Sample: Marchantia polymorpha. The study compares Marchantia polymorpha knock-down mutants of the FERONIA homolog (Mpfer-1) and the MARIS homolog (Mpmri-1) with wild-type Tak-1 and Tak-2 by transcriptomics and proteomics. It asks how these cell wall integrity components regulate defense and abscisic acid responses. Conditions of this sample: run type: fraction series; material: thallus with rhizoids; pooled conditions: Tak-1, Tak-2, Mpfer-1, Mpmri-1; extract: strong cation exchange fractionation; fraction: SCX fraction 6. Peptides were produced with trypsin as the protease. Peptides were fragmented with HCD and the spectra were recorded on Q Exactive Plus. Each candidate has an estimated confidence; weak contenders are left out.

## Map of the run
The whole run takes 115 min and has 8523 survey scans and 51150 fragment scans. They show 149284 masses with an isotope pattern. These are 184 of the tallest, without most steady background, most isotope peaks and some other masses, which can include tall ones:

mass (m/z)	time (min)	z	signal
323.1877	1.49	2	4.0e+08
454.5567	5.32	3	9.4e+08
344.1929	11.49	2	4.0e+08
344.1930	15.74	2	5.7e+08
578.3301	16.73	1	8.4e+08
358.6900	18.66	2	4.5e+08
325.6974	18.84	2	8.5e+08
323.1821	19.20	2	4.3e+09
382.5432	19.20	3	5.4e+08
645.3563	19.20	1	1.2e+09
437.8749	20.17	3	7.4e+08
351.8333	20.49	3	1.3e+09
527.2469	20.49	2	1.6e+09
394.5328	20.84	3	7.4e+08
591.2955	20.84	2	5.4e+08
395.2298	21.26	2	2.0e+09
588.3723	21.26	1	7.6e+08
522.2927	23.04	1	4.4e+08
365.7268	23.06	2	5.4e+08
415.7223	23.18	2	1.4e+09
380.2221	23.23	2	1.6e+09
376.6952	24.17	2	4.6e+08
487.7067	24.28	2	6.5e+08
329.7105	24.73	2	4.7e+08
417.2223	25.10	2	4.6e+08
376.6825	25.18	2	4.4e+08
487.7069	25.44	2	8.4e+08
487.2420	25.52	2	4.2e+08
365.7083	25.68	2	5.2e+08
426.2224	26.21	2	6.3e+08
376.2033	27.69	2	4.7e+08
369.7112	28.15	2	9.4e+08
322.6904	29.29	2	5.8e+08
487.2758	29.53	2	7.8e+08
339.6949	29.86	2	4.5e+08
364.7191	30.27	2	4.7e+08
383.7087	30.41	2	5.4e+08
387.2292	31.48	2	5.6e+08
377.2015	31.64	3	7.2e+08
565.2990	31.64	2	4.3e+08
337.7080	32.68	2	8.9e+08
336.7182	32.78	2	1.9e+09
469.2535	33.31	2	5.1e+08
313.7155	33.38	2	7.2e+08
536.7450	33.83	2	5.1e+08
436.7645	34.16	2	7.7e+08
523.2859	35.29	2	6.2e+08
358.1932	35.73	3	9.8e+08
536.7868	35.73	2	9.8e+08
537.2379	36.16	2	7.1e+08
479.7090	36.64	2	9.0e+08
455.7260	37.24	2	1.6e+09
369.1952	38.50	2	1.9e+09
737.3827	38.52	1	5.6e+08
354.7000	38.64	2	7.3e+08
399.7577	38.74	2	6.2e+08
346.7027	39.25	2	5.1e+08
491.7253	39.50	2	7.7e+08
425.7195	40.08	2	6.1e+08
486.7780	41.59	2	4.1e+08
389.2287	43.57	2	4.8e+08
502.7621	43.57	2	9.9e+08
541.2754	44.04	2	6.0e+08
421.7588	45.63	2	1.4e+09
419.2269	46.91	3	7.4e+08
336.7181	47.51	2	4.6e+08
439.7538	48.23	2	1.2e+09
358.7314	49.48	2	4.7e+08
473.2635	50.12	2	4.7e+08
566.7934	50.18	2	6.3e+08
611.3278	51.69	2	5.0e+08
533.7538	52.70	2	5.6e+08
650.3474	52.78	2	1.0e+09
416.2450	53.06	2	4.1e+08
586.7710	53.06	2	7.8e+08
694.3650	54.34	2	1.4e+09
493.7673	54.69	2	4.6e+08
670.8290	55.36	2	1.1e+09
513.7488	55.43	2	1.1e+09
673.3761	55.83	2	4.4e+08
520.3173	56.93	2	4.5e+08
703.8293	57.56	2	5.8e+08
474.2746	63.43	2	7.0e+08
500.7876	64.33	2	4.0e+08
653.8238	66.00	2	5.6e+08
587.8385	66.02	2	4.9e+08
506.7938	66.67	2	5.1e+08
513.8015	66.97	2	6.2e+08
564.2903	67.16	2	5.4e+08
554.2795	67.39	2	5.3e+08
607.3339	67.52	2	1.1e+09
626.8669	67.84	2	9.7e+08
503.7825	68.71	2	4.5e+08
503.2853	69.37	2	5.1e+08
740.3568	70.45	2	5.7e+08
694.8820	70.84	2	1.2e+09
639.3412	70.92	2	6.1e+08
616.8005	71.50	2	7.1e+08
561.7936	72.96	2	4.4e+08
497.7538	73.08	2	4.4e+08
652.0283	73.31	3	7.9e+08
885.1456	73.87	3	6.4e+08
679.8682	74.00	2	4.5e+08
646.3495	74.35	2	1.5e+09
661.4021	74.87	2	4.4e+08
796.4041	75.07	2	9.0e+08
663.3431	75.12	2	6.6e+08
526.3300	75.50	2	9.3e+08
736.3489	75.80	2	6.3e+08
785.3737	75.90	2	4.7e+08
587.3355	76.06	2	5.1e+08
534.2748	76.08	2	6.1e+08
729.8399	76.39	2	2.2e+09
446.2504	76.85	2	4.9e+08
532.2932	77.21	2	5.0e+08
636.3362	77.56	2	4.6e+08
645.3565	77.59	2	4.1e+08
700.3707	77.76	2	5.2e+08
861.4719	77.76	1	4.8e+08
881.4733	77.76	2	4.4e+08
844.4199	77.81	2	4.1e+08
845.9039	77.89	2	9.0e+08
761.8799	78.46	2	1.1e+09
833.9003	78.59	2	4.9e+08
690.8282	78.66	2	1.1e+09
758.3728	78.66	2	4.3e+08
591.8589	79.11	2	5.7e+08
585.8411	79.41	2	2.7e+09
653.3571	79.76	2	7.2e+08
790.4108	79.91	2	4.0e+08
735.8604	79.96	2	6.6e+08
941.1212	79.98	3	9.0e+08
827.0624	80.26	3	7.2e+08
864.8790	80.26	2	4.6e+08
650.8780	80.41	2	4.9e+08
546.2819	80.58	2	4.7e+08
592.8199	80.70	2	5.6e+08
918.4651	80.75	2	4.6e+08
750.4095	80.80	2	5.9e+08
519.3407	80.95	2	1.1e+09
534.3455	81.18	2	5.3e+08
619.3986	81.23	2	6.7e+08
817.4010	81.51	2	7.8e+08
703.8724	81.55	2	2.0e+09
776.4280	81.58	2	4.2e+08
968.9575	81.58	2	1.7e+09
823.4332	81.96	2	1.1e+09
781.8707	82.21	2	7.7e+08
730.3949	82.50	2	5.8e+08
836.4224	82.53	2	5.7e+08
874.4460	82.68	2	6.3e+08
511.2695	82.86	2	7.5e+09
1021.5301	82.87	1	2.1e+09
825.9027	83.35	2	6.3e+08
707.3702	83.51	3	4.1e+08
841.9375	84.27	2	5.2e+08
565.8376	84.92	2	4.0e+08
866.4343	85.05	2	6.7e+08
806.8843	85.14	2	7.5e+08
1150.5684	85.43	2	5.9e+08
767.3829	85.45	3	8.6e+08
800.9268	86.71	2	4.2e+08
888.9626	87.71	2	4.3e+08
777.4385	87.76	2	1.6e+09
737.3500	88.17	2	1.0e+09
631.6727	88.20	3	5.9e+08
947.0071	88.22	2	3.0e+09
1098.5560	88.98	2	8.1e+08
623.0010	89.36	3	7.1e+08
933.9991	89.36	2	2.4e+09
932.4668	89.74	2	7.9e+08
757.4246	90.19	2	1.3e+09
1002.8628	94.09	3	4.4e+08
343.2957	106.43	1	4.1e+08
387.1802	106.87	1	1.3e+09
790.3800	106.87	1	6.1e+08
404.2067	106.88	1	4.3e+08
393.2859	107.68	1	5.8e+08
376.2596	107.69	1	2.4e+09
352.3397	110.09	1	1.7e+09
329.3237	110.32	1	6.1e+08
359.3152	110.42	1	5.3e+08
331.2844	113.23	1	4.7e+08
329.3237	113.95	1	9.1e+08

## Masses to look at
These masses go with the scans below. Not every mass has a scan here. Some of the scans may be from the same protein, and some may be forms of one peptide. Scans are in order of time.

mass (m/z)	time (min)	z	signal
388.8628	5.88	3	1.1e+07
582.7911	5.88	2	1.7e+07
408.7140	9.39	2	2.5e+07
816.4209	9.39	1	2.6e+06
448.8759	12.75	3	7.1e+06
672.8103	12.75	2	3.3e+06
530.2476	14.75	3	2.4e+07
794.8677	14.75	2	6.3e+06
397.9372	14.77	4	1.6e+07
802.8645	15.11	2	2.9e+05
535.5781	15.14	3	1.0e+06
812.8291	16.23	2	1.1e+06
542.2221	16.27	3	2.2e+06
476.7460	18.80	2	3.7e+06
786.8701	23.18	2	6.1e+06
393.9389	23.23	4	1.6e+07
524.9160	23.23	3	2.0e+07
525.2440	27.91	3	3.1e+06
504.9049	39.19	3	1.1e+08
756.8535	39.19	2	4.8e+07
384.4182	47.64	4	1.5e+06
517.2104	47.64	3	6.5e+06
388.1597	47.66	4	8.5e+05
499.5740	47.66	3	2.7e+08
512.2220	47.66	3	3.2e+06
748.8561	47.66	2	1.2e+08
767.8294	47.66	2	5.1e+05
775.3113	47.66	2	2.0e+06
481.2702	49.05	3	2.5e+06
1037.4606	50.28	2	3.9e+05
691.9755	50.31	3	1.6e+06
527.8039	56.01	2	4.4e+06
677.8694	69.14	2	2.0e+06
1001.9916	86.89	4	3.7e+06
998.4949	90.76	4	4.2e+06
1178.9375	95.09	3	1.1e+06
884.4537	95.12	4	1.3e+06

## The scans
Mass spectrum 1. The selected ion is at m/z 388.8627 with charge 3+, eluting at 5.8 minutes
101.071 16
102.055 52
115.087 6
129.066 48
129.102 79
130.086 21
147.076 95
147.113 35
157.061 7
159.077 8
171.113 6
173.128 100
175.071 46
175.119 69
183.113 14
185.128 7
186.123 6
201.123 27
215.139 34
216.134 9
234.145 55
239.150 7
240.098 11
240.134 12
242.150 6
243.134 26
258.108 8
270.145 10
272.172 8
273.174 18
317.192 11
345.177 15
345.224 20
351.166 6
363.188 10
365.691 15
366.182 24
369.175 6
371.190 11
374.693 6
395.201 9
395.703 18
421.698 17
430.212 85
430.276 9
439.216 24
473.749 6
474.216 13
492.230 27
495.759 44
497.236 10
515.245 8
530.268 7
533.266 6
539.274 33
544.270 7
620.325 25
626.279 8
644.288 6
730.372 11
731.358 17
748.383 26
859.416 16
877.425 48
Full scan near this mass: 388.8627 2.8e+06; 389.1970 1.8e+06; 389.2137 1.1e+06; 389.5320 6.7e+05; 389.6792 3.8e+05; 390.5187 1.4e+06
Fragment annotation:
147.11: y1
234.15: y2
363.19: y3
492.23: y4
620.33: y5
748.38: y6
374.69: y6(2+)
877.43: y7
439.22: y7(2+)
495.76: y8(2+)
539.27: y9(2+)
175.07: b2
129.10: y1-18
130.09: y1-17
216.13: y2-18
345.18: y3-18
474.22: y4-18
730.37: y6-18
731.36: y6-17
365.69: y6-18(2+)
366.18: y6-17(2+)
859.42: y7-18
430.21: y7-18(2+)
530.27: y9-18(2+)
157.06: b2-18
270.15: b3-18
147.08: a2
173.13: SI-28 internal
183.11: SI-18 internal
201.12: SI internal
215.14: IE-28 internal
240.10: EQ-18 internal
243.13: IE internal
258.11: EQ internal
371.19: IEQ internal
515.25: EQKE internal
101.07: imm(Q)
102.06: imm(E)
Sequence: SSIEQKEESK
Confidence: 99%
Protein: 14-3-3 domain-containing protein (AXG93_1130s1190, A0A176VJA6)

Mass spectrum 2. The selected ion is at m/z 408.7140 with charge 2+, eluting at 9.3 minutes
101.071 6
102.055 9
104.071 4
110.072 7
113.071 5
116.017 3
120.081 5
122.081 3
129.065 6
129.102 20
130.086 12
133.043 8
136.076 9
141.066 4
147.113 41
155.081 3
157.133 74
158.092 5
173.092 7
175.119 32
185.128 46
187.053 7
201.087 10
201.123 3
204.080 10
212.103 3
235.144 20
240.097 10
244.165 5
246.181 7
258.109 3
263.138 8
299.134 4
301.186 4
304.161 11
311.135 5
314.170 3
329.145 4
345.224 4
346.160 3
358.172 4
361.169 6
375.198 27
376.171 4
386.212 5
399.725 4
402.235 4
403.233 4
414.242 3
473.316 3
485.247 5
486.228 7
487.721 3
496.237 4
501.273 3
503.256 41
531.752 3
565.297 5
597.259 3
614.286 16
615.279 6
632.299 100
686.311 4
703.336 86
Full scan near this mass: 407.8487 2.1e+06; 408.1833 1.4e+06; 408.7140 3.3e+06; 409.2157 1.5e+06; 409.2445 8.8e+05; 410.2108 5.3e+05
Fragment annotation:
175.12: y1
304.16: y2
375.20: y3
503.26: y4
632.30: y5
703.34: y6
185.13: b2
314.17: b3
158.09: y1-17
358.17: y3-17
485.25: y4-18
486.23: y4-17
614.29: y5-18
615.28: y5-17
686.31: y6-17
496.24: b5-17
157.13: a2
173.09: AE-28 internal
201.09: AE internal
240.10: EQ-18 internal
258.11: EQ internal
311.14: AEQ-18 internal
329.15: AEQ internal
101.07: imm(Q)
102.06: imm(E)
Sequence: LAEQAER
Confidence: 99%
Protein: 14-3-3 domain-containing protein (AXG93_1130s1190, A0A176VJA6)

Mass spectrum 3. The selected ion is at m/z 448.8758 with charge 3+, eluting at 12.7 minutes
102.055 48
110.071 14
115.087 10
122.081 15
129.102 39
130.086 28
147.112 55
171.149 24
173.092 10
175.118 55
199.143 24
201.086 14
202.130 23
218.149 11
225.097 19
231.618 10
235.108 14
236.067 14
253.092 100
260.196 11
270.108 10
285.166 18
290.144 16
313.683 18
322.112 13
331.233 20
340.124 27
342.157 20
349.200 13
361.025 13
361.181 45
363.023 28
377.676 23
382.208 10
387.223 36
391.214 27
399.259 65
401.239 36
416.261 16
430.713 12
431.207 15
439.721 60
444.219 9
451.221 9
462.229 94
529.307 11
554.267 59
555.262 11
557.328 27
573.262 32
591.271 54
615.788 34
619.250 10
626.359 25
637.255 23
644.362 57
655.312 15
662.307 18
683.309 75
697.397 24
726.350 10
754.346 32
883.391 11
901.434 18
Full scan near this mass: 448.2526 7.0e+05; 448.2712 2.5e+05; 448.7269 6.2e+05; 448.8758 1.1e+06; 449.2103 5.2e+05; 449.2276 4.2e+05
Fragment annotation:
175.12: y1
290.14: y2
361.18: y3
462.23: y4
231.62: y4(2+)
591.27: y5
662.31: y6
285.17: b3
554.27: b6
683.31: b7
342.16: b7(2+)
754.35: b8
377.68: b8(2+)
883.39: b9
444.22: y4-18
573.26: y5-18
655.31: a7
726.35: a8
270.11: PGD internal
102.06: imm(E)
Sequence: AGRPGDEAETADR
Confidence: 99%
Protein: HECT-type E3 ubiquitin transferase (Mp_4g21620, A0AAF6BCC7)

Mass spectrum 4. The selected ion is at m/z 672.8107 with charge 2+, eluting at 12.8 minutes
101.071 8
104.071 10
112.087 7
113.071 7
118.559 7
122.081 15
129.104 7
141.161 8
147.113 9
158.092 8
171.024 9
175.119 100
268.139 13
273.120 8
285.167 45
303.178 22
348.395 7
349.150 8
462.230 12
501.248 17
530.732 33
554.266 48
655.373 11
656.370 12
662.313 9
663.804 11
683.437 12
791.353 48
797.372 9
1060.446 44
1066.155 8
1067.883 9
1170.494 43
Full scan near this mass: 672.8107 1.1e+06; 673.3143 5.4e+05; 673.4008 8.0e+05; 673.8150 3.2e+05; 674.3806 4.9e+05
Same neutral mass as scan 3, at another charge and at about the same time. Shared peaks include scan 3's b3, b6, y1, y4 and y6.
Fragment annotation:
175.12: y1
462.23: y4
662.31: y6
791.35: y7
1060.45: y10
530.73: y10(2+)
285.17: b3
554.27: b6
1170.49: b12
158.09: y1-17
273.12: y2-17
268.14: b3-17
101.07: a2
663.80: prec-18(2+)
112.09: imm(R-17)
Sequence: AGRPGDEAETADR
Confidence: 90%
Protein: HECT-type E3 ubiquitin transferase (Mp_4g21620, A0AAF6BCC7)

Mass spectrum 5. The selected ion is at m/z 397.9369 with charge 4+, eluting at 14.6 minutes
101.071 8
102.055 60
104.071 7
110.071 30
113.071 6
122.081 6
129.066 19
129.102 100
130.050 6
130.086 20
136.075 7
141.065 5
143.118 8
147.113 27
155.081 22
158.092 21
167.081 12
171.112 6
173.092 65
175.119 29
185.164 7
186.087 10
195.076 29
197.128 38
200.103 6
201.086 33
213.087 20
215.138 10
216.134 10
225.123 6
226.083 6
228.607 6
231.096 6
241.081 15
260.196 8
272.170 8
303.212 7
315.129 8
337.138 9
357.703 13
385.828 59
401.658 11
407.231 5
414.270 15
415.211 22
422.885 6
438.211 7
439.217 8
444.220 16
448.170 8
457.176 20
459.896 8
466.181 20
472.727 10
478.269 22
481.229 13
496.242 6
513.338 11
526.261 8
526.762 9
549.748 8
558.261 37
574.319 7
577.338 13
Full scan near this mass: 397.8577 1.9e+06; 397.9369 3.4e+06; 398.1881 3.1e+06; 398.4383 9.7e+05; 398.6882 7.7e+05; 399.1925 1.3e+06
Fragment annotation:
147.11: y1
260.20: y2
407.23: y3
478.27: y4
577.34: y5
357.70: y6(2+)
415.21: y7(2+)
472.73: y8(2+)
558.26: y10(2+)
444.22: y12(3+)
129.10: y1-18
130.09: y1-17
414.27: y4-64
513.34: y5-64
526.26: y10-64(2+)
549.75: y10-17(2+)
241.08: b2-18
228.61: b4-18(2+)
102.06: a1
231.10: a2
110.07: imm(H)
526.76: y10-64(2+)+i
Sequence: EESKGNDDHVAM(+15.99)IK
Confidence: 99%
Protein: 14-3-3 domain-containing protein (AXG93_1130s1190, A0A176VJA6)

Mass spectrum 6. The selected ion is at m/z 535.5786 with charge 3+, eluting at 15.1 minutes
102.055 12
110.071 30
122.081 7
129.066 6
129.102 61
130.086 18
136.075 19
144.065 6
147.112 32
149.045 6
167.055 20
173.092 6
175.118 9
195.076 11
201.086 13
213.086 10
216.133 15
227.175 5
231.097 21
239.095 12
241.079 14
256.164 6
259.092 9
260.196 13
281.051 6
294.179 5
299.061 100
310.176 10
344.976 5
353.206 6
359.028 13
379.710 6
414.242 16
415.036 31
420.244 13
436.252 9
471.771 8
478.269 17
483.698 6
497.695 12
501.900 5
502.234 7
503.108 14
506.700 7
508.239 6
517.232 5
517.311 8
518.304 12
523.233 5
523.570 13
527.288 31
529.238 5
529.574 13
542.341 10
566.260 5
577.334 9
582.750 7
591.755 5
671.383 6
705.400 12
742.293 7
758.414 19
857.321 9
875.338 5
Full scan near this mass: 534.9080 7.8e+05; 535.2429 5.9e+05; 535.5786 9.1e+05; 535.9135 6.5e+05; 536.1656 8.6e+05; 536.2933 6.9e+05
Relative to scan 5, this peptide measures about 16.00 Da heavier. Recurring here: scan 5's y1 and y2. Shifted by that mass, divided by the ion's charge: that scan's y10(2+) to 566.26.
Fragment annotation:
147.11: y1
260.20: y2
566.26: y10(2+)
259.09: b2
875.34: b8
506.70: b9(2+)
591.76: b11(2+)
129.10: y1-18
130.09: y1-17
529.24: y9-17(2+)
241.08: b2-18
742.29: b7-18
857.32: b8-18
497.70: b9-18(2+)
582.75: b11-18(2+)
102.06: a1
231.10: a2
529.57: prec-18(3+)
110.07: imm(H)
Sequence: EESKGNDDHVAM(+31.99)IK
Confidence: 90%
Protein: 14-3-3 domain-containing protein (AXG93_1130s1190, A0A176VJA6)

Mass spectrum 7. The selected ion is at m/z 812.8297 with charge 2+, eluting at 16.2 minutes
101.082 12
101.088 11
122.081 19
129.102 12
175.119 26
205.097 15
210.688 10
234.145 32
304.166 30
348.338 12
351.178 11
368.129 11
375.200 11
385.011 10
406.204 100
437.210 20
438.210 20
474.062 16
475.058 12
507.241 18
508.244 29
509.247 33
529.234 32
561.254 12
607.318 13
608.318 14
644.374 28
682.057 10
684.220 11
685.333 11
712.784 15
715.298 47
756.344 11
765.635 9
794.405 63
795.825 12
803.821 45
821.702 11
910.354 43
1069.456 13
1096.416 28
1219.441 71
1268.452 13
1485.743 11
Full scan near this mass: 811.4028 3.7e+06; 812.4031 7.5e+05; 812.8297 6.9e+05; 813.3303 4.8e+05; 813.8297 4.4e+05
Fragment annotation:
175.12: y1
406.20: y4
910.35: y8
1096.42: y10
1268.45: y12
712.78: y13(2+)
529.23: b5
715.30: b7
1219.44: b11
803.82: prec-18(2+)
Sequence: AERGDADEEMDGSSR
Confidence: 90%
Protein: HECT-type E3 ubiquitin transferase (Mp_4g21620, A0AAF6BCC7)

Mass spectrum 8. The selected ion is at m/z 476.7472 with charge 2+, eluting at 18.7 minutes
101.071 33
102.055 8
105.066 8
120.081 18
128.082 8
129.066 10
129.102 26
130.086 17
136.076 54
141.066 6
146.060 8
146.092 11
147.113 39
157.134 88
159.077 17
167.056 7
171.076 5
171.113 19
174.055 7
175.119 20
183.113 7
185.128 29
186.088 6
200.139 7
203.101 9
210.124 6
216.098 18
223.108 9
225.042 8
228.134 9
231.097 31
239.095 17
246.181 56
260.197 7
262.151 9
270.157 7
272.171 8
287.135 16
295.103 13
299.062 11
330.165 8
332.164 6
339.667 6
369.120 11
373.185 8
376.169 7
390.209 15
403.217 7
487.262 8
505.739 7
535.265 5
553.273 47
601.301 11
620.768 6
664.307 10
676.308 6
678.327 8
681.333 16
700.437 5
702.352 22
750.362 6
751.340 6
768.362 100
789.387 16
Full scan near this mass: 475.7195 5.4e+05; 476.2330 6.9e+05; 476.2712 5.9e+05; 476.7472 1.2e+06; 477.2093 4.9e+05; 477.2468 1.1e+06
Fragment annotation:
175.12: y1
262.15: y2
390.21: y3
553.27: y4
681.33: y5
768.36: y6
185.13: b2
373.19: y3-17
535.27: y4-18
664.31: y5-17
332.16: y5-18(2+)
751.34: y6-17
376.17: y6-17(2+)
157.13: a2
216.10: SQ internal
101.07: imm(Q)
136.08: imm(Y)
Sequence: ALSQYQSR
Confidence: 99%
Protein: HECT-type E3 ubiquitin transferase (Mp_4g21620, A0AAF6BCC7)

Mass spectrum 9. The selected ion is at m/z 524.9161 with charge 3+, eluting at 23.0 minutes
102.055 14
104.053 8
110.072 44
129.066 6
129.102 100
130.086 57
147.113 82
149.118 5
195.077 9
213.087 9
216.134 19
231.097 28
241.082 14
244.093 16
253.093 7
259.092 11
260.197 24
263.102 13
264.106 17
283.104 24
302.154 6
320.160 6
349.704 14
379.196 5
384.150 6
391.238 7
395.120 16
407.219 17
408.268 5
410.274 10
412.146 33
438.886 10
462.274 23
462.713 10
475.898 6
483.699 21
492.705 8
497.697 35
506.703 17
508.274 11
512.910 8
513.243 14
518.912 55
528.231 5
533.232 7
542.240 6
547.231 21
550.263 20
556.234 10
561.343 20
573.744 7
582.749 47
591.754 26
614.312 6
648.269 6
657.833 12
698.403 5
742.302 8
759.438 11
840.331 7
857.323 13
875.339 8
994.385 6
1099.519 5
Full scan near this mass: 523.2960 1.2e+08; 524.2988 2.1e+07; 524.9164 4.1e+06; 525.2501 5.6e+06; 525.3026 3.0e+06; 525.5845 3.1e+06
Against scan 5, this peptide measures about 15.99 Da lighter. Recurring here: scan 5's y1 and y2. Shifted by that mass, divided by the ion's charge: scan 5's y3 to 391.24, y4 to 462.27, y5 to 561.34, y6(2+) to 349.70, y7(2+) to 407.22.
Fragment annotation:
147.11: y1
260.20: y2
391.24: y3
462.27: y4
561.34: y5
698.40: y6
349.70: y6(2+)
407.22: y7(2+)
1099.52: y10
550.26: y10(2+)
614.31: y11(2+)
657.83: y12(2+)
438.89: y12(3+)
259.09: b2
875.34: b8
506.70: b9(2+)
556.23: b10(2+)
591.75: b11(2+)
129.10: y1-18
130.09: y1-17
513.24: y9-17(2+)
241.08: b2-18
742.30: b7-18
857.32: b8-18
994.39: b9-18
497.70: b9-18(2+)
547.23: b10-18(2+)
582.75: b11-18(2+)
648.27: b12-18(2+)
102.06: a1
231.10: a2
518.91: prec-18(3+)
216.13: SK internal
253.09: DH internal
302.15: VAM internal
104.05: imm(M)
110.07: imm(H)
Sequence: EESKGNDDHVAMIK
Confidence: 99%
Protein: 14-3-3 domain-containing protein (AXG93_1130s1190, A0A176VJA6)

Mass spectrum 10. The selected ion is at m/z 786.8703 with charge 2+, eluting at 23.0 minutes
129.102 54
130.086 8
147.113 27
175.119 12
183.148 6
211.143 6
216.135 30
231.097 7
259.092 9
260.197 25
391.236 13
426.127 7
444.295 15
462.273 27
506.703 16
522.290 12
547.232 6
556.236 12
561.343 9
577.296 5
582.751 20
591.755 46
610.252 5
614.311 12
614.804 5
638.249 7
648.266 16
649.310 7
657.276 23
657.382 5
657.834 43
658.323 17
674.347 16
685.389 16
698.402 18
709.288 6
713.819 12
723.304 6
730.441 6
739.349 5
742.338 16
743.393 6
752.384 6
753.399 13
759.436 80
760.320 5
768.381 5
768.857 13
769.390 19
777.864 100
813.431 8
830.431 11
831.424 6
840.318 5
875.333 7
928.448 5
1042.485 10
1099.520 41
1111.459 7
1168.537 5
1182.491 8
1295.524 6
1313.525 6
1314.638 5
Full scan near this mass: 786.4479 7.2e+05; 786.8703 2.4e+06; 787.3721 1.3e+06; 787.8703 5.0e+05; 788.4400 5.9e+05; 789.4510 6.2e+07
Same neutral mass as scan 9, at another charge and at about the same time. Shared peaks include that scan's y2, y3, y4, y5, y6, y10, y11(2+) and y12(2+).
Fragment annotation:
147.11: y1
260.20: y2
391.24: y3
462.27: y4
561.34: y5
698.40: y6
813.43: y7
928.45: y8
1042.49: y9
1099.52: y10
614.31: y11(2+)
1314.64: y12
657.83: y12(2+)
259.09: b2
760.32: b7
875.33: b8
506.70: b9(2+)
1111.46: b10
556.24: b10(2+)
1182.49: b11
591.76: b11(2+)
1313.53: b12
657.28: b12(2+)
713.82: b13(2+)
129.10: y1-18
130.09: y1-17
649.31: y12-17(2+)
547.23: b10-18(2+)
582.75: b11-18(2+)
1295.52: b12-18
648.27: b12-18(2+)
231.10: a2
777.86: prec-18(2+)
216.14: SK internal
Sequence: EESKGNDDHVAMIK
Confidence: 99%
Protein: 14-3-3 domain-containing protein (AXG93_1130s1190, A0A176VJA6)

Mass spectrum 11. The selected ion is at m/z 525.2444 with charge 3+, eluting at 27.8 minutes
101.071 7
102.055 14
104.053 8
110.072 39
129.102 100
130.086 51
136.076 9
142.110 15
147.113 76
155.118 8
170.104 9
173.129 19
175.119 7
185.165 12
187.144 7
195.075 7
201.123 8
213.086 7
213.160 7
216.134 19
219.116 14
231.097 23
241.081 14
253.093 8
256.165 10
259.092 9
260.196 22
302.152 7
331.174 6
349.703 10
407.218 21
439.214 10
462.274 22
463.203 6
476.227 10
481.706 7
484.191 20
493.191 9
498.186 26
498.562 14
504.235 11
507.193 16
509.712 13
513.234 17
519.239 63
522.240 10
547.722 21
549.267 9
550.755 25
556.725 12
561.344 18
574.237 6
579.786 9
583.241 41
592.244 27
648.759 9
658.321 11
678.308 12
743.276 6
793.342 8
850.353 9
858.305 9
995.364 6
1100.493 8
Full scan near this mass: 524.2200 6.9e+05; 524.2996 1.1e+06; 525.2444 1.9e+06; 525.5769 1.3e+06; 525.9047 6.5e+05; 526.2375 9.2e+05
Relative to scan 9, the neutral mass is about 0.98 Da heavier. Shared peaks include that scan's b2, y1, y2, y4, y5, y6(2+) and y7(2+). Shifted by that mass, divided by the ion's charge: scan 9's b9(2+) to 507.19, b10(2+) to 556.73, b11(2+) to 592.24, y10 to 1100.49, y10(2+) to 550.76.
Fragment annotation:
147.11: y1
260.20: y2
462.27: y4
561.34: y5
349.70: y6(2+)
407.22: y7(2+)
522.24: y9(2+)
1100.49: y10
550.76: y10(2+)
658.32: y12(2+)
439.21: y12(3+)
259.09: b2
507.19: b9(2+)
556.73: b10(2+)
592.24: b11(2+)
129.10: y1-18
130.09: y1-17
241.08: b2-18
513.23: b5-18
743.28: b7-18
858.31: b8-18
995.36: b9-18
498.19: b9-18(2+)
547.72: b10-18(2+)
583.24: b11-18(2+)
648.76: b12-18(2+)
102.06: a1
231.10: a2
519.24: prec-18(3+)
216.13: SK internal
253.09: DH internal
302.15: VAM internal
104.05: imm(M)
110.07: imm(H)
Sequence: EESKGN(+0.98)DDHVAMIK
Confidence: 95%
Protein: 14-3-3 domain-containing protein (AXG93_1130s1190, A0A176VJA6)

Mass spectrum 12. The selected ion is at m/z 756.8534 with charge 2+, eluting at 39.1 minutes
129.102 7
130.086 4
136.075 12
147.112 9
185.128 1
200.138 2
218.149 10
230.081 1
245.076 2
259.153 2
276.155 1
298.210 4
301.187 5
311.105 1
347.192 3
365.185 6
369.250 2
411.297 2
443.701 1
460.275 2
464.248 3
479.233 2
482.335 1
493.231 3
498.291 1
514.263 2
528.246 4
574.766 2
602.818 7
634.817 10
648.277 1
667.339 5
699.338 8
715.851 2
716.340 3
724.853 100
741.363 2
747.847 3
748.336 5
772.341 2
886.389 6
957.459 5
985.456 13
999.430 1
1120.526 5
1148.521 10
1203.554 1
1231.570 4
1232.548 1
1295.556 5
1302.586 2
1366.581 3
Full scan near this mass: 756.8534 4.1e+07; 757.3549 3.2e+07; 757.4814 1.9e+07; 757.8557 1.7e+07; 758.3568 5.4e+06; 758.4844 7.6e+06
Fragment annotation:
147.11: y1
218.15: y2
365.19: y3
528.25: y4
741.36: y6
999.43: y8
634.82: y10(2+)
699.34: y11(2+)
245.08: b2
514.26: b4
772.34: b6
886.39: b7
443.70: b7(2+)
985.46: b8
493.23: b8(2+)
1148.52: b9
574.77: b9(2+)
1295.56: b10
648.28: b10(2+)
1366.58: b11
129.10: y1-18
130.09: y1-17
200.14: y2-18
301.19: y3-64
464.25: y4-64
602.82: y10-64(2+)
667.34: y11-64(2+)
1302.59: b11-64
957.46: a8
1120.53: a9
724.85: prec-64(2+)
747.85: prec-18(2+)
748.34: prec-17(2+)
311.11: YM(+15.99) internal
136.08: imm(Y)
Sequence: DELREENVYM(+15.99)AK
Confidence: 99%
Protein: 14-3-3 domain-containing protein (AXG93_1130s1190, A0A176VJA6)

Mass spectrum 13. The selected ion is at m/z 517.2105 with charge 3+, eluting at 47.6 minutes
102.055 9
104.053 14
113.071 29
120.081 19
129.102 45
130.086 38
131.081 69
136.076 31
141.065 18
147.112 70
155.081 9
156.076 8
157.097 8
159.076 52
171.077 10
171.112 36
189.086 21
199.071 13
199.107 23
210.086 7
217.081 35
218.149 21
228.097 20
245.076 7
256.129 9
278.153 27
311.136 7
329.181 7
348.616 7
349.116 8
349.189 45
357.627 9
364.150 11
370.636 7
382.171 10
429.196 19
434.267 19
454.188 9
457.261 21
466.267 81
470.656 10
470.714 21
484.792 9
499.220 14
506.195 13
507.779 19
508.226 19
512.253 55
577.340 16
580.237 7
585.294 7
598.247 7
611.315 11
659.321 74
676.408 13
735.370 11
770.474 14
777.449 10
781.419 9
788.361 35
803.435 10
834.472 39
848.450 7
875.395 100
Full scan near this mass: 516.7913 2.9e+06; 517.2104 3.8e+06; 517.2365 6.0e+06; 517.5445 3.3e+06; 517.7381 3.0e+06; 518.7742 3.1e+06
Against scan 12, the neutral mass is about 36.92 Da heavier. The peaks in common include that scan's b2, y1 and y2.
Fragment annotation:
147.11: y1
218.15: y2
349.19: y3
512.25: y4
611.32: y5
245.08: b2
129.10: y1-18
130.09: y1-17
217.08: a2
102.06: imm(E)
104.05: imm(M)
136.08: imm(Y)
Sequence: DELREENVYMAK, carrying an iron(III) ion in place of three protons (+52.911 Da) at an undetermined site
Confidence: 90%
Protein: 14-3-3 domain-containing protein (AXG93_1130s1190, A0A176VJA6)

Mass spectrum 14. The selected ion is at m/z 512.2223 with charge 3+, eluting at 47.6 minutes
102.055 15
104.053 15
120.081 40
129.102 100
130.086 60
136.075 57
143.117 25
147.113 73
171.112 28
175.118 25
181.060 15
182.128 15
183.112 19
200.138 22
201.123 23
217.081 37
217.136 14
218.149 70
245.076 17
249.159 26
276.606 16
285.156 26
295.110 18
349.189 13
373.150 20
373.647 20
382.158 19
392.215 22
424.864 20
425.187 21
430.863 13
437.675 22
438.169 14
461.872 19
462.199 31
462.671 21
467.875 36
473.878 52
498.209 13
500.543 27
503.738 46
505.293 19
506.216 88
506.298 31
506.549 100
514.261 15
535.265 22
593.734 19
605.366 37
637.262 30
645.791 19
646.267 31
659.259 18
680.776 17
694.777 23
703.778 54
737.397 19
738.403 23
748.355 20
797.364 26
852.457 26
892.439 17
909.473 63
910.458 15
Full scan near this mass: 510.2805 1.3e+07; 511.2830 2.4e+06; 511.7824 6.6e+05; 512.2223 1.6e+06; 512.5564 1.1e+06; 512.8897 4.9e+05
Compared with scan 13, the neutral mass is about 14.96 Da lighter. The peaks in common include scan 13's b2, y1, y2 and y3.
Fragment annotation:
147.11: y1
218.15: y2
349.19: y3
645.79: y10(2+)
430.86: y10(3+)
473.88: y11(3+)
245.08: b2
514.26: b4
462.67: b7(2+)
593.73: b9(2+)
659.26: b10(2+)
694.78: b11(2+)
129.10: y1-18
130.09: y1-17
200.14: y2-18
201.12: y2-17
437.68: y7-18(2+)
438.17: y7-17(2+)
217.08: a2
506.22: prec-18(3+)
506.55: prec-17(3+)
102.06: imm(E)
104.05: imm(M)
136.08: imm(Y)
Sequence: DELREENVYMAK with a calcium ion in place of two protons (+37.947 Da) (unlocalised)
Confidence: 90%
Protein: 14-3-3 domain-containing protein (AXG93_1130s1190, A0A176VJA6)

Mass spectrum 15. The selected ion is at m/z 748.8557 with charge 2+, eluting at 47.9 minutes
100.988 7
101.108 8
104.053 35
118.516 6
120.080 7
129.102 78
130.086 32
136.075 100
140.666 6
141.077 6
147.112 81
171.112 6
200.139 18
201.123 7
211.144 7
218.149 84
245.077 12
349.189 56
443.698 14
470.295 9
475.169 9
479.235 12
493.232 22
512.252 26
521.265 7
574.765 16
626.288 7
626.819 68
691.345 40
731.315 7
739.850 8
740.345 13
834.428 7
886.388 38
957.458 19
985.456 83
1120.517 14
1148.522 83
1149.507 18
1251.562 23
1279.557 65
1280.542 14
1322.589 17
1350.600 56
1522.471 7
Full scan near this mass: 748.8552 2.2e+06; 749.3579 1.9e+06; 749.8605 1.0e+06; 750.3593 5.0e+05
Against scan 12, this peptide measures about 16.00 Da lighter. Recurring here: scan 12's b7, b7(2+), b8, b8(2+), b9, b9(2+), y1 and y2. Shifted by that mass, divided by the ion's charge: that scan's b10 to 1279.56, b11 to 1350.60, y3 to 349.19, y4 to 512.25, y10(2+) to 626.82.
Fragment annotation:
147.11: y1
218.15: y2
349.19: y3
512.25: y4
626.82: y10(2+)
691.35: y11(2+)
245.08: b2
886.39: b7
443.70: b7(2+)
985.46: b8
493.23: b8(2+)
1148.52: b9
574.77: b9(2+)
1279.56: b10
1350.60: b11
129.10: y1-18
130.09: y1-17
200.14: y2-18
201.12: y2-17
957.46: a8
1120.52: a9
1251.56: a10
739.85: prec-18(2+)
740.35: prec-17(2+)
101.11: imm(K)
104.05: imm(M)
136.08: imm(Y)
Sequence: DELREENVYMAK
Confidence: 99%
Protein: 14-3-3 domain-containing protein (AXG93_1130s1190, A0A176VJA6)

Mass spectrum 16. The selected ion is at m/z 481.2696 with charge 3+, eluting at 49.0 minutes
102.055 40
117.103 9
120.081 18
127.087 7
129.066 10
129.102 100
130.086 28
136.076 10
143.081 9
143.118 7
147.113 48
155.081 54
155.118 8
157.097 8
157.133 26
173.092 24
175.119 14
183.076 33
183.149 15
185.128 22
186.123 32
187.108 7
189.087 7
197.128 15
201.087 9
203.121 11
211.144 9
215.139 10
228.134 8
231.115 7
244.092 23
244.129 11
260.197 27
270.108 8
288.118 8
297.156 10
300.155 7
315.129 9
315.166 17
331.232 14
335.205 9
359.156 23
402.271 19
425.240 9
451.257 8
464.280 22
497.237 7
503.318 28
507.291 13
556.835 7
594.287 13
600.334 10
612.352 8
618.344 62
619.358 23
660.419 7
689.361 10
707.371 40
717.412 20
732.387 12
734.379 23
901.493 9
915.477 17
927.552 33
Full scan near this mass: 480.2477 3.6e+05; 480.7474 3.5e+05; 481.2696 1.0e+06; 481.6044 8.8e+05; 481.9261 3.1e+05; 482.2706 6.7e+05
Fragment annotation:
147.11: y1
260.20: y2
331.23: y3
402.27: y4
503.32: y5
618.34: y6
717.41: y7
927.55: y9
464.28: y9(2+)
556.84: y11(2+)
201.09: b2
129.10: y1-18
130.09: y1-17
600.33: y6-18
612.35: y12-18(2+)
183.08: b2-18
497.24: b5-18
594.29: b6-18
707.37: b7-18
102.06: a1
173.09: a2
143.08: AA internal
157.13: AL-28 internal
183.15: PL-28 internal
185.13: AL internal
186.12: GK internal
211.14: PL internal
244.13: TAA internal
270.11: DTA-18 internal
288.12: DTA internal
297.16: EGK-18 internal
315.17: EGK internal
359.16: DTAA internal
425.24: PLVD internal
Sequence: EAEGKPLVDTAALK
Confidence: 99%
Protein: HECT-type E3 ubiquitin transferase (Mp_4g21620, A0AAF6BCC7)

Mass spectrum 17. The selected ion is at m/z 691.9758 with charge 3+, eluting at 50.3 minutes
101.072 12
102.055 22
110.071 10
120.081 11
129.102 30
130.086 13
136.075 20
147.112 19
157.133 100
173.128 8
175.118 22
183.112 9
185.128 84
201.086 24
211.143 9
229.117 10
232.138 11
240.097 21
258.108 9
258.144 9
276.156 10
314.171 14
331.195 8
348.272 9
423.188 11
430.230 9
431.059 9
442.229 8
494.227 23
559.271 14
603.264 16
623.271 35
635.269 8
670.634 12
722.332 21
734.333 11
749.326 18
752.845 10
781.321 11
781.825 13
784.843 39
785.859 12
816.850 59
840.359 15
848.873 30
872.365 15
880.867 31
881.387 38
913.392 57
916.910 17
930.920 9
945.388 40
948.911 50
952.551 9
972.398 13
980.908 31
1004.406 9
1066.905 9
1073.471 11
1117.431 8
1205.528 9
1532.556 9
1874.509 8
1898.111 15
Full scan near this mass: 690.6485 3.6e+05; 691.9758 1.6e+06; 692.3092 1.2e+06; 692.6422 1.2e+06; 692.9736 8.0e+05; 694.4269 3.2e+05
Fragment annotation:
147.11: y1
276.16: y2
423.19: y3
494.23: y4
623.27: y5
722.33: y6
781.32: y12(2+)
816.85: y13(2+)
880.87: y14(2+)
945.39: y15(2+)
980.91: y16(2+)
185.13: b2
314.17: b3
442.23: b4
1205.53: b10
603.26: b10(2+)
129.10: y1-18
130.09: y1-17
258.14: y2-18
430.23: y4-64
559.27: y5-64
749.33: y12-64(2+)
784.84: y13-64(2+)
848.87: y14-64(2+)
872.37: y14-17(2+)
913.39: y15-64(2+)
948.91: y16-64(2+)
972.40: y16-17(2+)
781.83: b13-18(2+)
157.13: a2
670.63: prec-64(3+)
201.09: AE internal
229.12: VE internal
240.10: EQ-18 internal
258.11: EQ internal
101.07: imm(Q)
102.06: imm(E)
136.08: imm(Y)
Sequence: LAEQAERYDEM(+15.99)VEAM(+15.99)EK
Confidence: 99%
Protein: 14-3-3 domain-containing protein (AXG93_1130s1190, A0A176VJA6)

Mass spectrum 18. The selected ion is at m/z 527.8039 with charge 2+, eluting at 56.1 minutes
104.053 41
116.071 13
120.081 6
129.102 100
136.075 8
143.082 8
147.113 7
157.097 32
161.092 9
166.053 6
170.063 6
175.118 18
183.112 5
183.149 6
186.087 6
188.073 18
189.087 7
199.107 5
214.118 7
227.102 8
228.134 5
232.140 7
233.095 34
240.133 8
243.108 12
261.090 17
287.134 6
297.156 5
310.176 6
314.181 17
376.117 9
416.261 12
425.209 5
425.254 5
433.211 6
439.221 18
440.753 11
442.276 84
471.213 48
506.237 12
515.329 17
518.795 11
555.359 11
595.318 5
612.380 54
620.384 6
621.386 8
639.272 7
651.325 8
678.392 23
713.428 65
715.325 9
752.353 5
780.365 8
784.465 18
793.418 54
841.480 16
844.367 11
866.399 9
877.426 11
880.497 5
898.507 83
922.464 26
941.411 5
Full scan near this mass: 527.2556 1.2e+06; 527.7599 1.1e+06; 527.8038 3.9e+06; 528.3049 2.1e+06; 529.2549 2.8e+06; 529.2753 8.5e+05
Fragment annotation:
175.12: y1
232.14: y2
442.28: y4
555.36: y5
612.38: y6
713.43: y7
784.47: y8
841.48: y9
898.51: y10
157.10: b2
214.12: b3
440.75: y10-18(2+)
425.21: b6-18
595.32: b8-18
129.10: a2
518.80: prec-18(2+)
186.09: GGA internal
287.13: GGAT internal
Sequence: GVGGATGLPIGR
Confidence: 99%
Protein: HECT-type E3 ubiquitin transferase (Mp_4g21620, A0AAF6BCC7)
Probably co-isolated: MEDYVQLR, 2+, precursor 527.26. Ions: b2 261.09, b3 376.12, y3 416.26, y4 515.33, y5 678.39, y6 793.42, y7 922.46

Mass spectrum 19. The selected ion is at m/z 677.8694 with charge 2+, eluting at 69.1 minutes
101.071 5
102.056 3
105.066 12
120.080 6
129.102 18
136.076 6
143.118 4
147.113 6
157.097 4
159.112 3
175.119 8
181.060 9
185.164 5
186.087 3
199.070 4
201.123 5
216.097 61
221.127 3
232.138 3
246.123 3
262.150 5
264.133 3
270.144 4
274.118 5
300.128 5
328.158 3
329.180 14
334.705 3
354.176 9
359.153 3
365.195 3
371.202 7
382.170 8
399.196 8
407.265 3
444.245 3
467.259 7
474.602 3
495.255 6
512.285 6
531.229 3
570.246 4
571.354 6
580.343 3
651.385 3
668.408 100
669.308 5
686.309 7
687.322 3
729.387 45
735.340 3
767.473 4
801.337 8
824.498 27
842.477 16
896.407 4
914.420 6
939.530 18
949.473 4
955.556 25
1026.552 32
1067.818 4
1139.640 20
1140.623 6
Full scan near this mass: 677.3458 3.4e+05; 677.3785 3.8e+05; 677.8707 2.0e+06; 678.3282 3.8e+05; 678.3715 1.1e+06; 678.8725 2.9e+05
Fragment annotation:
175.12: y1
262.15: y2
571.35: y5
668.41: y6
334.71: y6(2+)
767.47: y7
824.50: y8
939.53: y9
1026.55: y10
1139.64: y11
216.10: b2
329.18: b3
687.32: b7
651.39: y6-17
199.07: b2-17
570.25: b6-18
129.10: GV-28 internal
157.10: GV internal
201.12: LS internal
359.15: SDGV internal
407.27: VPPL internal
101.07: imm(Q)
Sequence: SQLSDGVPPLVSR
Confidence: 99%
Protein: HECT-type E3 ubiquitin transferase (Mp_4g21620, A0AAF6BCC7)

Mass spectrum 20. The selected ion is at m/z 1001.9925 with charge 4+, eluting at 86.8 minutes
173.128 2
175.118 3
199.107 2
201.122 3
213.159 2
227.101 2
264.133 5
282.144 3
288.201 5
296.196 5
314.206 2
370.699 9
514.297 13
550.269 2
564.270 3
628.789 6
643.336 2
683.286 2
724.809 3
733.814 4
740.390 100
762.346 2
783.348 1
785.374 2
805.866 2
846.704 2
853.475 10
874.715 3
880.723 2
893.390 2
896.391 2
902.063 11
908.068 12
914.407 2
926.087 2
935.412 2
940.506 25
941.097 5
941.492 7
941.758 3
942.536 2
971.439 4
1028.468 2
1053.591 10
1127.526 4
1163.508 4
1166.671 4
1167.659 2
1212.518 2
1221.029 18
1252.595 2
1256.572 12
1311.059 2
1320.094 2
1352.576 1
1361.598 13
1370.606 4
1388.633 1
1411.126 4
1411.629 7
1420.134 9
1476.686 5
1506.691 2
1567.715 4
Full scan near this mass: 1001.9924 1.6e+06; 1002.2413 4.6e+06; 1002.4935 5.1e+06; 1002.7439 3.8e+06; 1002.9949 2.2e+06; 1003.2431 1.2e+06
Fragment annotation:
175.12: y1
288.20: y2
514.30: y4
643.34: y5
740.39: y6
370.70: y6(2+)
853.48: y7
940.51: y8
1053.59: y9
1166.67: y10
785.37: b7
971.44: b9
1028.47: b10
1127.53: b11
564.27: b11(2+)
1256.57: b12
628.79: b12(2+)
1163.51: b22(2+)
1221.03: b23(2+)
846.70: b24(3+)
1370.61: b26(2+)
1420.13: b27(2+)
1476.69: b28(2+)
762.35: b15-18(2+)
805.87: b16-18(2+)
1212.52: b23-17(2+)
1311.06: b25-18(2+)
1361.60: b26-18(2+)
1411.13: b27-18(2+)
1411.63: b27-17(2+)
1567.72: b30-18(2+)
173.13: TV-28 internal
199.11: PT internal
201.12: TV internal
213.16: VL internal
227.10: EP internal
296.20: TVL-18 internal
314.21: TVL internal
Sequence: VDTTRPDADGVEPSTSGLDHQM(+15.99)DPTTVLLSLPEPELR
Confidence: 99%
Protein: HECT-type E3 ubiquitin transferase (Mp_4g21620, A0AAF6BCC7)

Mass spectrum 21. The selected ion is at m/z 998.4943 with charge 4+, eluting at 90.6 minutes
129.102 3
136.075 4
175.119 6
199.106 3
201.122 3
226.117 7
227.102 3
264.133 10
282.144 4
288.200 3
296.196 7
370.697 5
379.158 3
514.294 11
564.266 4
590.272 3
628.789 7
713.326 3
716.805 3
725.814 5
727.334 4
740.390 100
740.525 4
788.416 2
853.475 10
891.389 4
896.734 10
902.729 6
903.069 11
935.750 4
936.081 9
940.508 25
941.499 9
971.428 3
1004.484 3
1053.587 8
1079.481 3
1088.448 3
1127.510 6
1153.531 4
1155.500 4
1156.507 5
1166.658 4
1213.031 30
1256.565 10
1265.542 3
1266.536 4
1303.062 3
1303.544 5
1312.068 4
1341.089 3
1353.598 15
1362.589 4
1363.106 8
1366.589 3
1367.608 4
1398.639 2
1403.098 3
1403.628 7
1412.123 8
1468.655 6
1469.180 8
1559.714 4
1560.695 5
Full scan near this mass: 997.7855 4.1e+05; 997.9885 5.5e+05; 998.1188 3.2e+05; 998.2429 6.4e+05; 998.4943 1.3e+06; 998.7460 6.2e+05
Fragment annotation:
175.12: y1
288.20: y2
514.29: y4
740.39: y6
370.70: y6(2+)
853.48: y7
940.51: y8
1053.59: y9
1166.66: y10
971.43: b9
1127.51: b11
564.27: b11(2+)
1256.57: b12
628.79: b12(2+)
1155.50: b22(2+)
1213.03: b23(2+)
1312.07: b25(2+)
1362.59: b26(2+)
1412.12: b27(2+)
1468.66: b28(2+)
891.39: b18-17(2+)
1303.06: b25-18(2+)
1303.54: b25-17(2+)
1353.60: b26-18(2+)
1403.10: b27-18(2+)
1403.63: b27-17(2+)
1559.71: b30-18(2+)
199.11: PT internal
201.12: TV internal
227.10: EP internal
Sequence: VDTTRPDADGVEPSTSGLDHQMDPTTVLLSLPEPELR picked at isotope +2
Confidence: 90%
Protein: HECT-type E3 ubiquitin transferase (Mp_4g21620, A0AAF6BCC7)

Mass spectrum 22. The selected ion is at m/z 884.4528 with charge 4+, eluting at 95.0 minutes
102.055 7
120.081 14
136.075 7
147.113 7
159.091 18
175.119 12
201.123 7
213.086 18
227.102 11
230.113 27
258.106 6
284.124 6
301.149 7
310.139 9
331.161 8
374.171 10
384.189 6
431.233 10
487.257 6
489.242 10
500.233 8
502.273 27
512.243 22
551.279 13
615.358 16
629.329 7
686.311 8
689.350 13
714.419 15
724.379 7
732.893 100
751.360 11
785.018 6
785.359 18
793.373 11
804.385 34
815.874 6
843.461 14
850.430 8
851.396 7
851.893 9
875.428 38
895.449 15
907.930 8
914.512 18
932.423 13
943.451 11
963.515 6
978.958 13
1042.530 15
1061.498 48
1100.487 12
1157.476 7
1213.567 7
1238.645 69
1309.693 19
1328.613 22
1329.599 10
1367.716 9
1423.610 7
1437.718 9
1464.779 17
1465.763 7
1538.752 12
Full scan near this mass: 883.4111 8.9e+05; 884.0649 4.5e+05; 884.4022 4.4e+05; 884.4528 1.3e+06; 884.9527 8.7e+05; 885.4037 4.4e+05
Fragment annotation:
175.12: y1
431.23: y3
502.27: y4
615.36: y5
714.42: y6
843.46: y7
914.51: y8
1367.72: y12
1464.78: y13
732.89: y13(2+)
1100.49: b11
1213.57: b12
1328.61: b13
851.40: b16(2+)
907.93: b17(2+)
943.45: b18(2+)
978.96: b19(2+)
724.38: y13-17(2+)
384.19: b8-18(2+)
310.14: PPD internal
374.17: PEF internal
487.26: PEFL internal
551.28: PPDIQ internal
629.33: PEFLAA internal
102.06: imm(E)
120.08: imm(F)
851.89: b16(2+)+i
Sequence: ATSHPPPPAEDIDPEFLAALPPDIQAEVLAQQR picked at isotope +1
Confidence: 99%
Protein: HECT-type E3 ubiquitin transferase (Mp_4g21620, A0AAF6BCC7)

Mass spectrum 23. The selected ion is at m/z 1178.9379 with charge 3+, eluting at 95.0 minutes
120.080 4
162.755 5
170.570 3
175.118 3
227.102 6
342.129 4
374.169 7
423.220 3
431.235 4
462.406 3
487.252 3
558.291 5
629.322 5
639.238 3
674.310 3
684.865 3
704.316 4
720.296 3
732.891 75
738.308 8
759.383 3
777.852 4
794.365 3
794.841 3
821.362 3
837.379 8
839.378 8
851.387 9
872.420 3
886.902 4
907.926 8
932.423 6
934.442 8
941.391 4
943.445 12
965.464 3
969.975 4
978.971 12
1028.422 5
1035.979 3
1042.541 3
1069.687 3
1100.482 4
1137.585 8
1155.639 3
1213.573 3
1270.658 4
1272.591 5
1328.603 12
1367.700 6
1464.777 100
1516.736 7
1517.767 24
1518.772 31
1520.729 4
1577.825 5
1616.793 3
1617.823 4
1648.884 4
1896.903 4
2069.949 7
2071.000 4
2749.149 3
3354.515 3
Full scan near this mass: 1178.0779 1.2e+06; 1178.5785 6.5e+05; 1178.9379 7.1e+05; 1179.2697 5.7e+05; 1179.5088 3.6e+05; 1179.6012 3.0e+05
Fragment annotation:
175.12: y1
431.24: y3
1042.54: y9
1155.64: y10
1270.66: y11
1367.70: y12
1464.78: y13
732.89: y13(2+)
1577.83: y14
1648.88: y15
1100.48: b11
1213.57: b12
1328.60: b13
777.85: b15(2+)
851.39: b16(2+)
907.93: b17(2+)
943.45: b18(2+)
978.97: b19(2+)
1516.74: b29(2+)
704.32: b14-18(2+)
934.44: b18-18(2+)
969.98: b19-18(2+)
227.10: PE internal
342.13: DPE internal
374.17: PEF internal
423.22: LPPD internal
487.25: PEFL internal
558.29: PEFLA internal
629.32: PEFLAA internal
120.08: imm(F)
Sequence: ATSHPPPPAEDIDPEFLAALPPDIQAEVLAQQR picked at isotope +1
Confidence: 90%
Protein: HECT-type E3 ubiquitin transferase (Mp_4g21620, A0AAF6BCC7)

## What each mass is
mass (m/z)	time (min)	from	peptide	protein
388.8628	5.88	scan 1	SSIEQKEESK	14-3-3 domain-containing protein (A0A176VJA6)
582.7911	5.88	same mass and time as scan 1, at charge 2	SSIEQKEESK	14-3-3 domain-containing protein (A0A176VJA6)
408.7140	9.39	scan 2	LAEQAER	14-3-3 domain-containing protein (A0A176VJA6)
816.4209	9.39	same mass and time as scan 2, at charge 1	LAEQAER	14-3-3 domain-containing protein (A0A176VJA6)
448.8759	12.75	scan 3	AGRPGDEAETADR	HECT-type E3 ubiquitin transferase (A0AAF6BCC7)
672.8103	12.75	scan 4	AGRPGDEAETADR	HECT-type E3 ubiquitin transferase (A0AAF6BCC7)
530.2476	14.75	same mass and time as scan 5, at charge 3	EESKGNDDHVAM(+15.99)IK	14-3-3 domain-containing protein (A0A176VJA6)
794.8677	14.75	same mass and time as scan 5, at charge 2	EESKGNDDHVAM(+15.99)IK	14-3-3 domain-containing protein (A0A176VJA6)
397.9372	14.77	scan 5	EESKGNDDHVAM(+15.99)IK	14-3-3 domain-containing protein (A0A176VJA6)
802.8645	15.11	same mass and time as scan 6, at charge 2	EESKGNDDHVAM(+31.99)IK	14-3-3 domain-containing protein (A0A176VJA6)
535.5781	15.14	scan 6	EESKGNDDHVAM(+31.99)IK	14-3-3 domain-containing protein (A0A176VJA6)
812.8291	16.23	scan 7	AERGDADEEMDGSSR	HECT-type E3 ubiquitin transferase (A0AAF6BCC7)
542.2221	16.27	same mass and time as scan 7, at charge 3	AERGDADEEMDGSSR	HECT-type E3 ubiquitin transferase (A0AAF6BCC7)
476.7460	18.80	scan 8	ALSQYQSR	HECT-type E3 ubiquitin transferase (A0AAF6BCC7)
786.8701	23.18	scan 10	EESKGNDDHVAMIK	14-3-3 domain-containing protein (A0A176VJA6)
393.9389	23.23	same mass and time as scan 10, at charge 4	EESKGNDDHVAMIK	14-3-3 domain-containing protein (A0A176VJA6)
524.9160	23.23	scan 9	EESKGNDDHVAMIK	14-3-3 domain-containing protein (A0A176VJA6)
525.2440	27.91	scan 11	EESKGN(+0.98)DDHVAMIK	14-3-3 domain-containing protein (A0A176VJA6)
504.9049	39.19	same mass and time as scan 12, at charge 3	DELREENVYM(+15.99)AK	14-3-3 domain-containing protein (A0A176VJA6)
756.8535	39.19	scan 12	DELREENVYM(+15.99)AK	14-3-3 domain-containing protein (A0A176VJA6)
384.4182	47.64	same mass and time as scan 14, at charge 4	DELREENVYMAK and a calcium ion in place of two protons (+37.947 Da), position not fixed by the fragments	14-3-3 domain-containing protein (A0A176VJA6)
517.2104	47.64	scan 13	DELREENVYMAK + an iron(III) ion in place of three protons (+52.911 Da) (site open)	14-3-3 domain-containing protein (A0A176VJA6)
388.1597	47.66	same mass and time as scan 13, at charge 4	DELREENVYMAK, carrying an iron(III) ion in place of three protons (+52.911 Da) at an undetermined site	14-3-3 domain-containing protein (A0A176VJA6)
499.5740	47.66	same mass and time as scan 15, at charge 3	DELREENVYMAK	14-3-3 domain-containing protein (A0A176VJA6)
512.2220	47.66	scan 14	DELREENVYMAK, carrying a calcium ion in place of two protons (+37.947 Da) at an undetermined site	14-3-3 domain-containing protein (A0A176VJA6)
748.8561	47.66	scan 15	DELREENVYMAK	14-3-3 domain-containing protein (A0A176VJA6)
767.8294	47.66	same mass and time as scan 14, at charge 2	DELREENVYMAK plus a calcium ion in place of two protons (+37.947 Da), site not determined	14-3-3 domain-containing protein (A0A176VJA6)
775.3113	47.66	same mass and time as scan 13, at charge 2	DELREENVYMAK + an iron(III) ion in place of three protons (+52.911 Da) (site open)	14-3-3 domain-containing protein (A0A176VJA6)
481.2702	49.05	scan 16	EAEGKPLVDTAALK	HECT-type E3 ubiquitin transferase (A0AAF6BCC7)
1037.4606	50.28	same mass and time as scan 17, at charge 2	LAEQAERYDEM(+15.99)VEAM(+15.99)EK	14-3-3 domain-containing protein (A0A176VJA6)
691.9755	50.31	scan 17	LAEQAERYDEM(+15.99)VEAM(+15.99)EK	14-3-3 domain-containing protein (A0A176VJA6)
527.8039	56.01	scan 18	GVGGATGLPIGR	HECT-type E3 ubiquitin transferase (A0AAF6BCC7)
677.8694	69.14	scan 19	SQLSDGVPPLVSR	HECT-type E3 ubiquitin transferase (A0AAF6BCC7)
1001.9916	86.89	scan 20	VDTTRPDADGVEPSTSGLDHQM(+15.99)DPTTVLLSLPEPELR	HECT-type E3 ubiquitin transferase (A0AAF6BCC7)
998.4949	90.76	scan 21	VDTTRPDADGVEPSTSGLDHQMDPTTVLLSLPEPELR picked at isotope +2	HECT-type E3 ubiquitin transferase (A0AAF6BCC7)
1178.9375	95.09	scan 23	ATSHPPPPAEDIDPEFLAALPPDIQAEVLAQQR picked at isotope +1	HECT-type E3 ubiquitin transferase (A0AAF6BCC7)
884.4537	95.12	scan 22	ATSHPPPPAEDIDPEFLAALPPDIQAEVLAQQR picked at isotope +1	HECT-type E3 ubiquitin transferase (A0AAF6BCC7)

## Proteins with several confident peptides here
- Scans 1, 2, 5, 6, 9, 10, 11, 12, 13, 14, 15 and 17: 5 peptides of 14-3-3 domain-containing protein (AXG93_1130s1190, A0A176VJA6). These scans cover residues 5-33 and 70-89 of its 260 residues.
- Scans 3, 4, 7, 8, 16, 18, 19, 20, 21, 22 and 23: 8 peptides of HECT-type E3 ubiquitin transferase (Mp_4g21620, A0AAF6BCC7). These scans cover residues 2718-2745, 2813-2845, 2906-2913, 2942-2953, 2968-2981, 3057-3069 and 3245-3281 of its 3945 residues.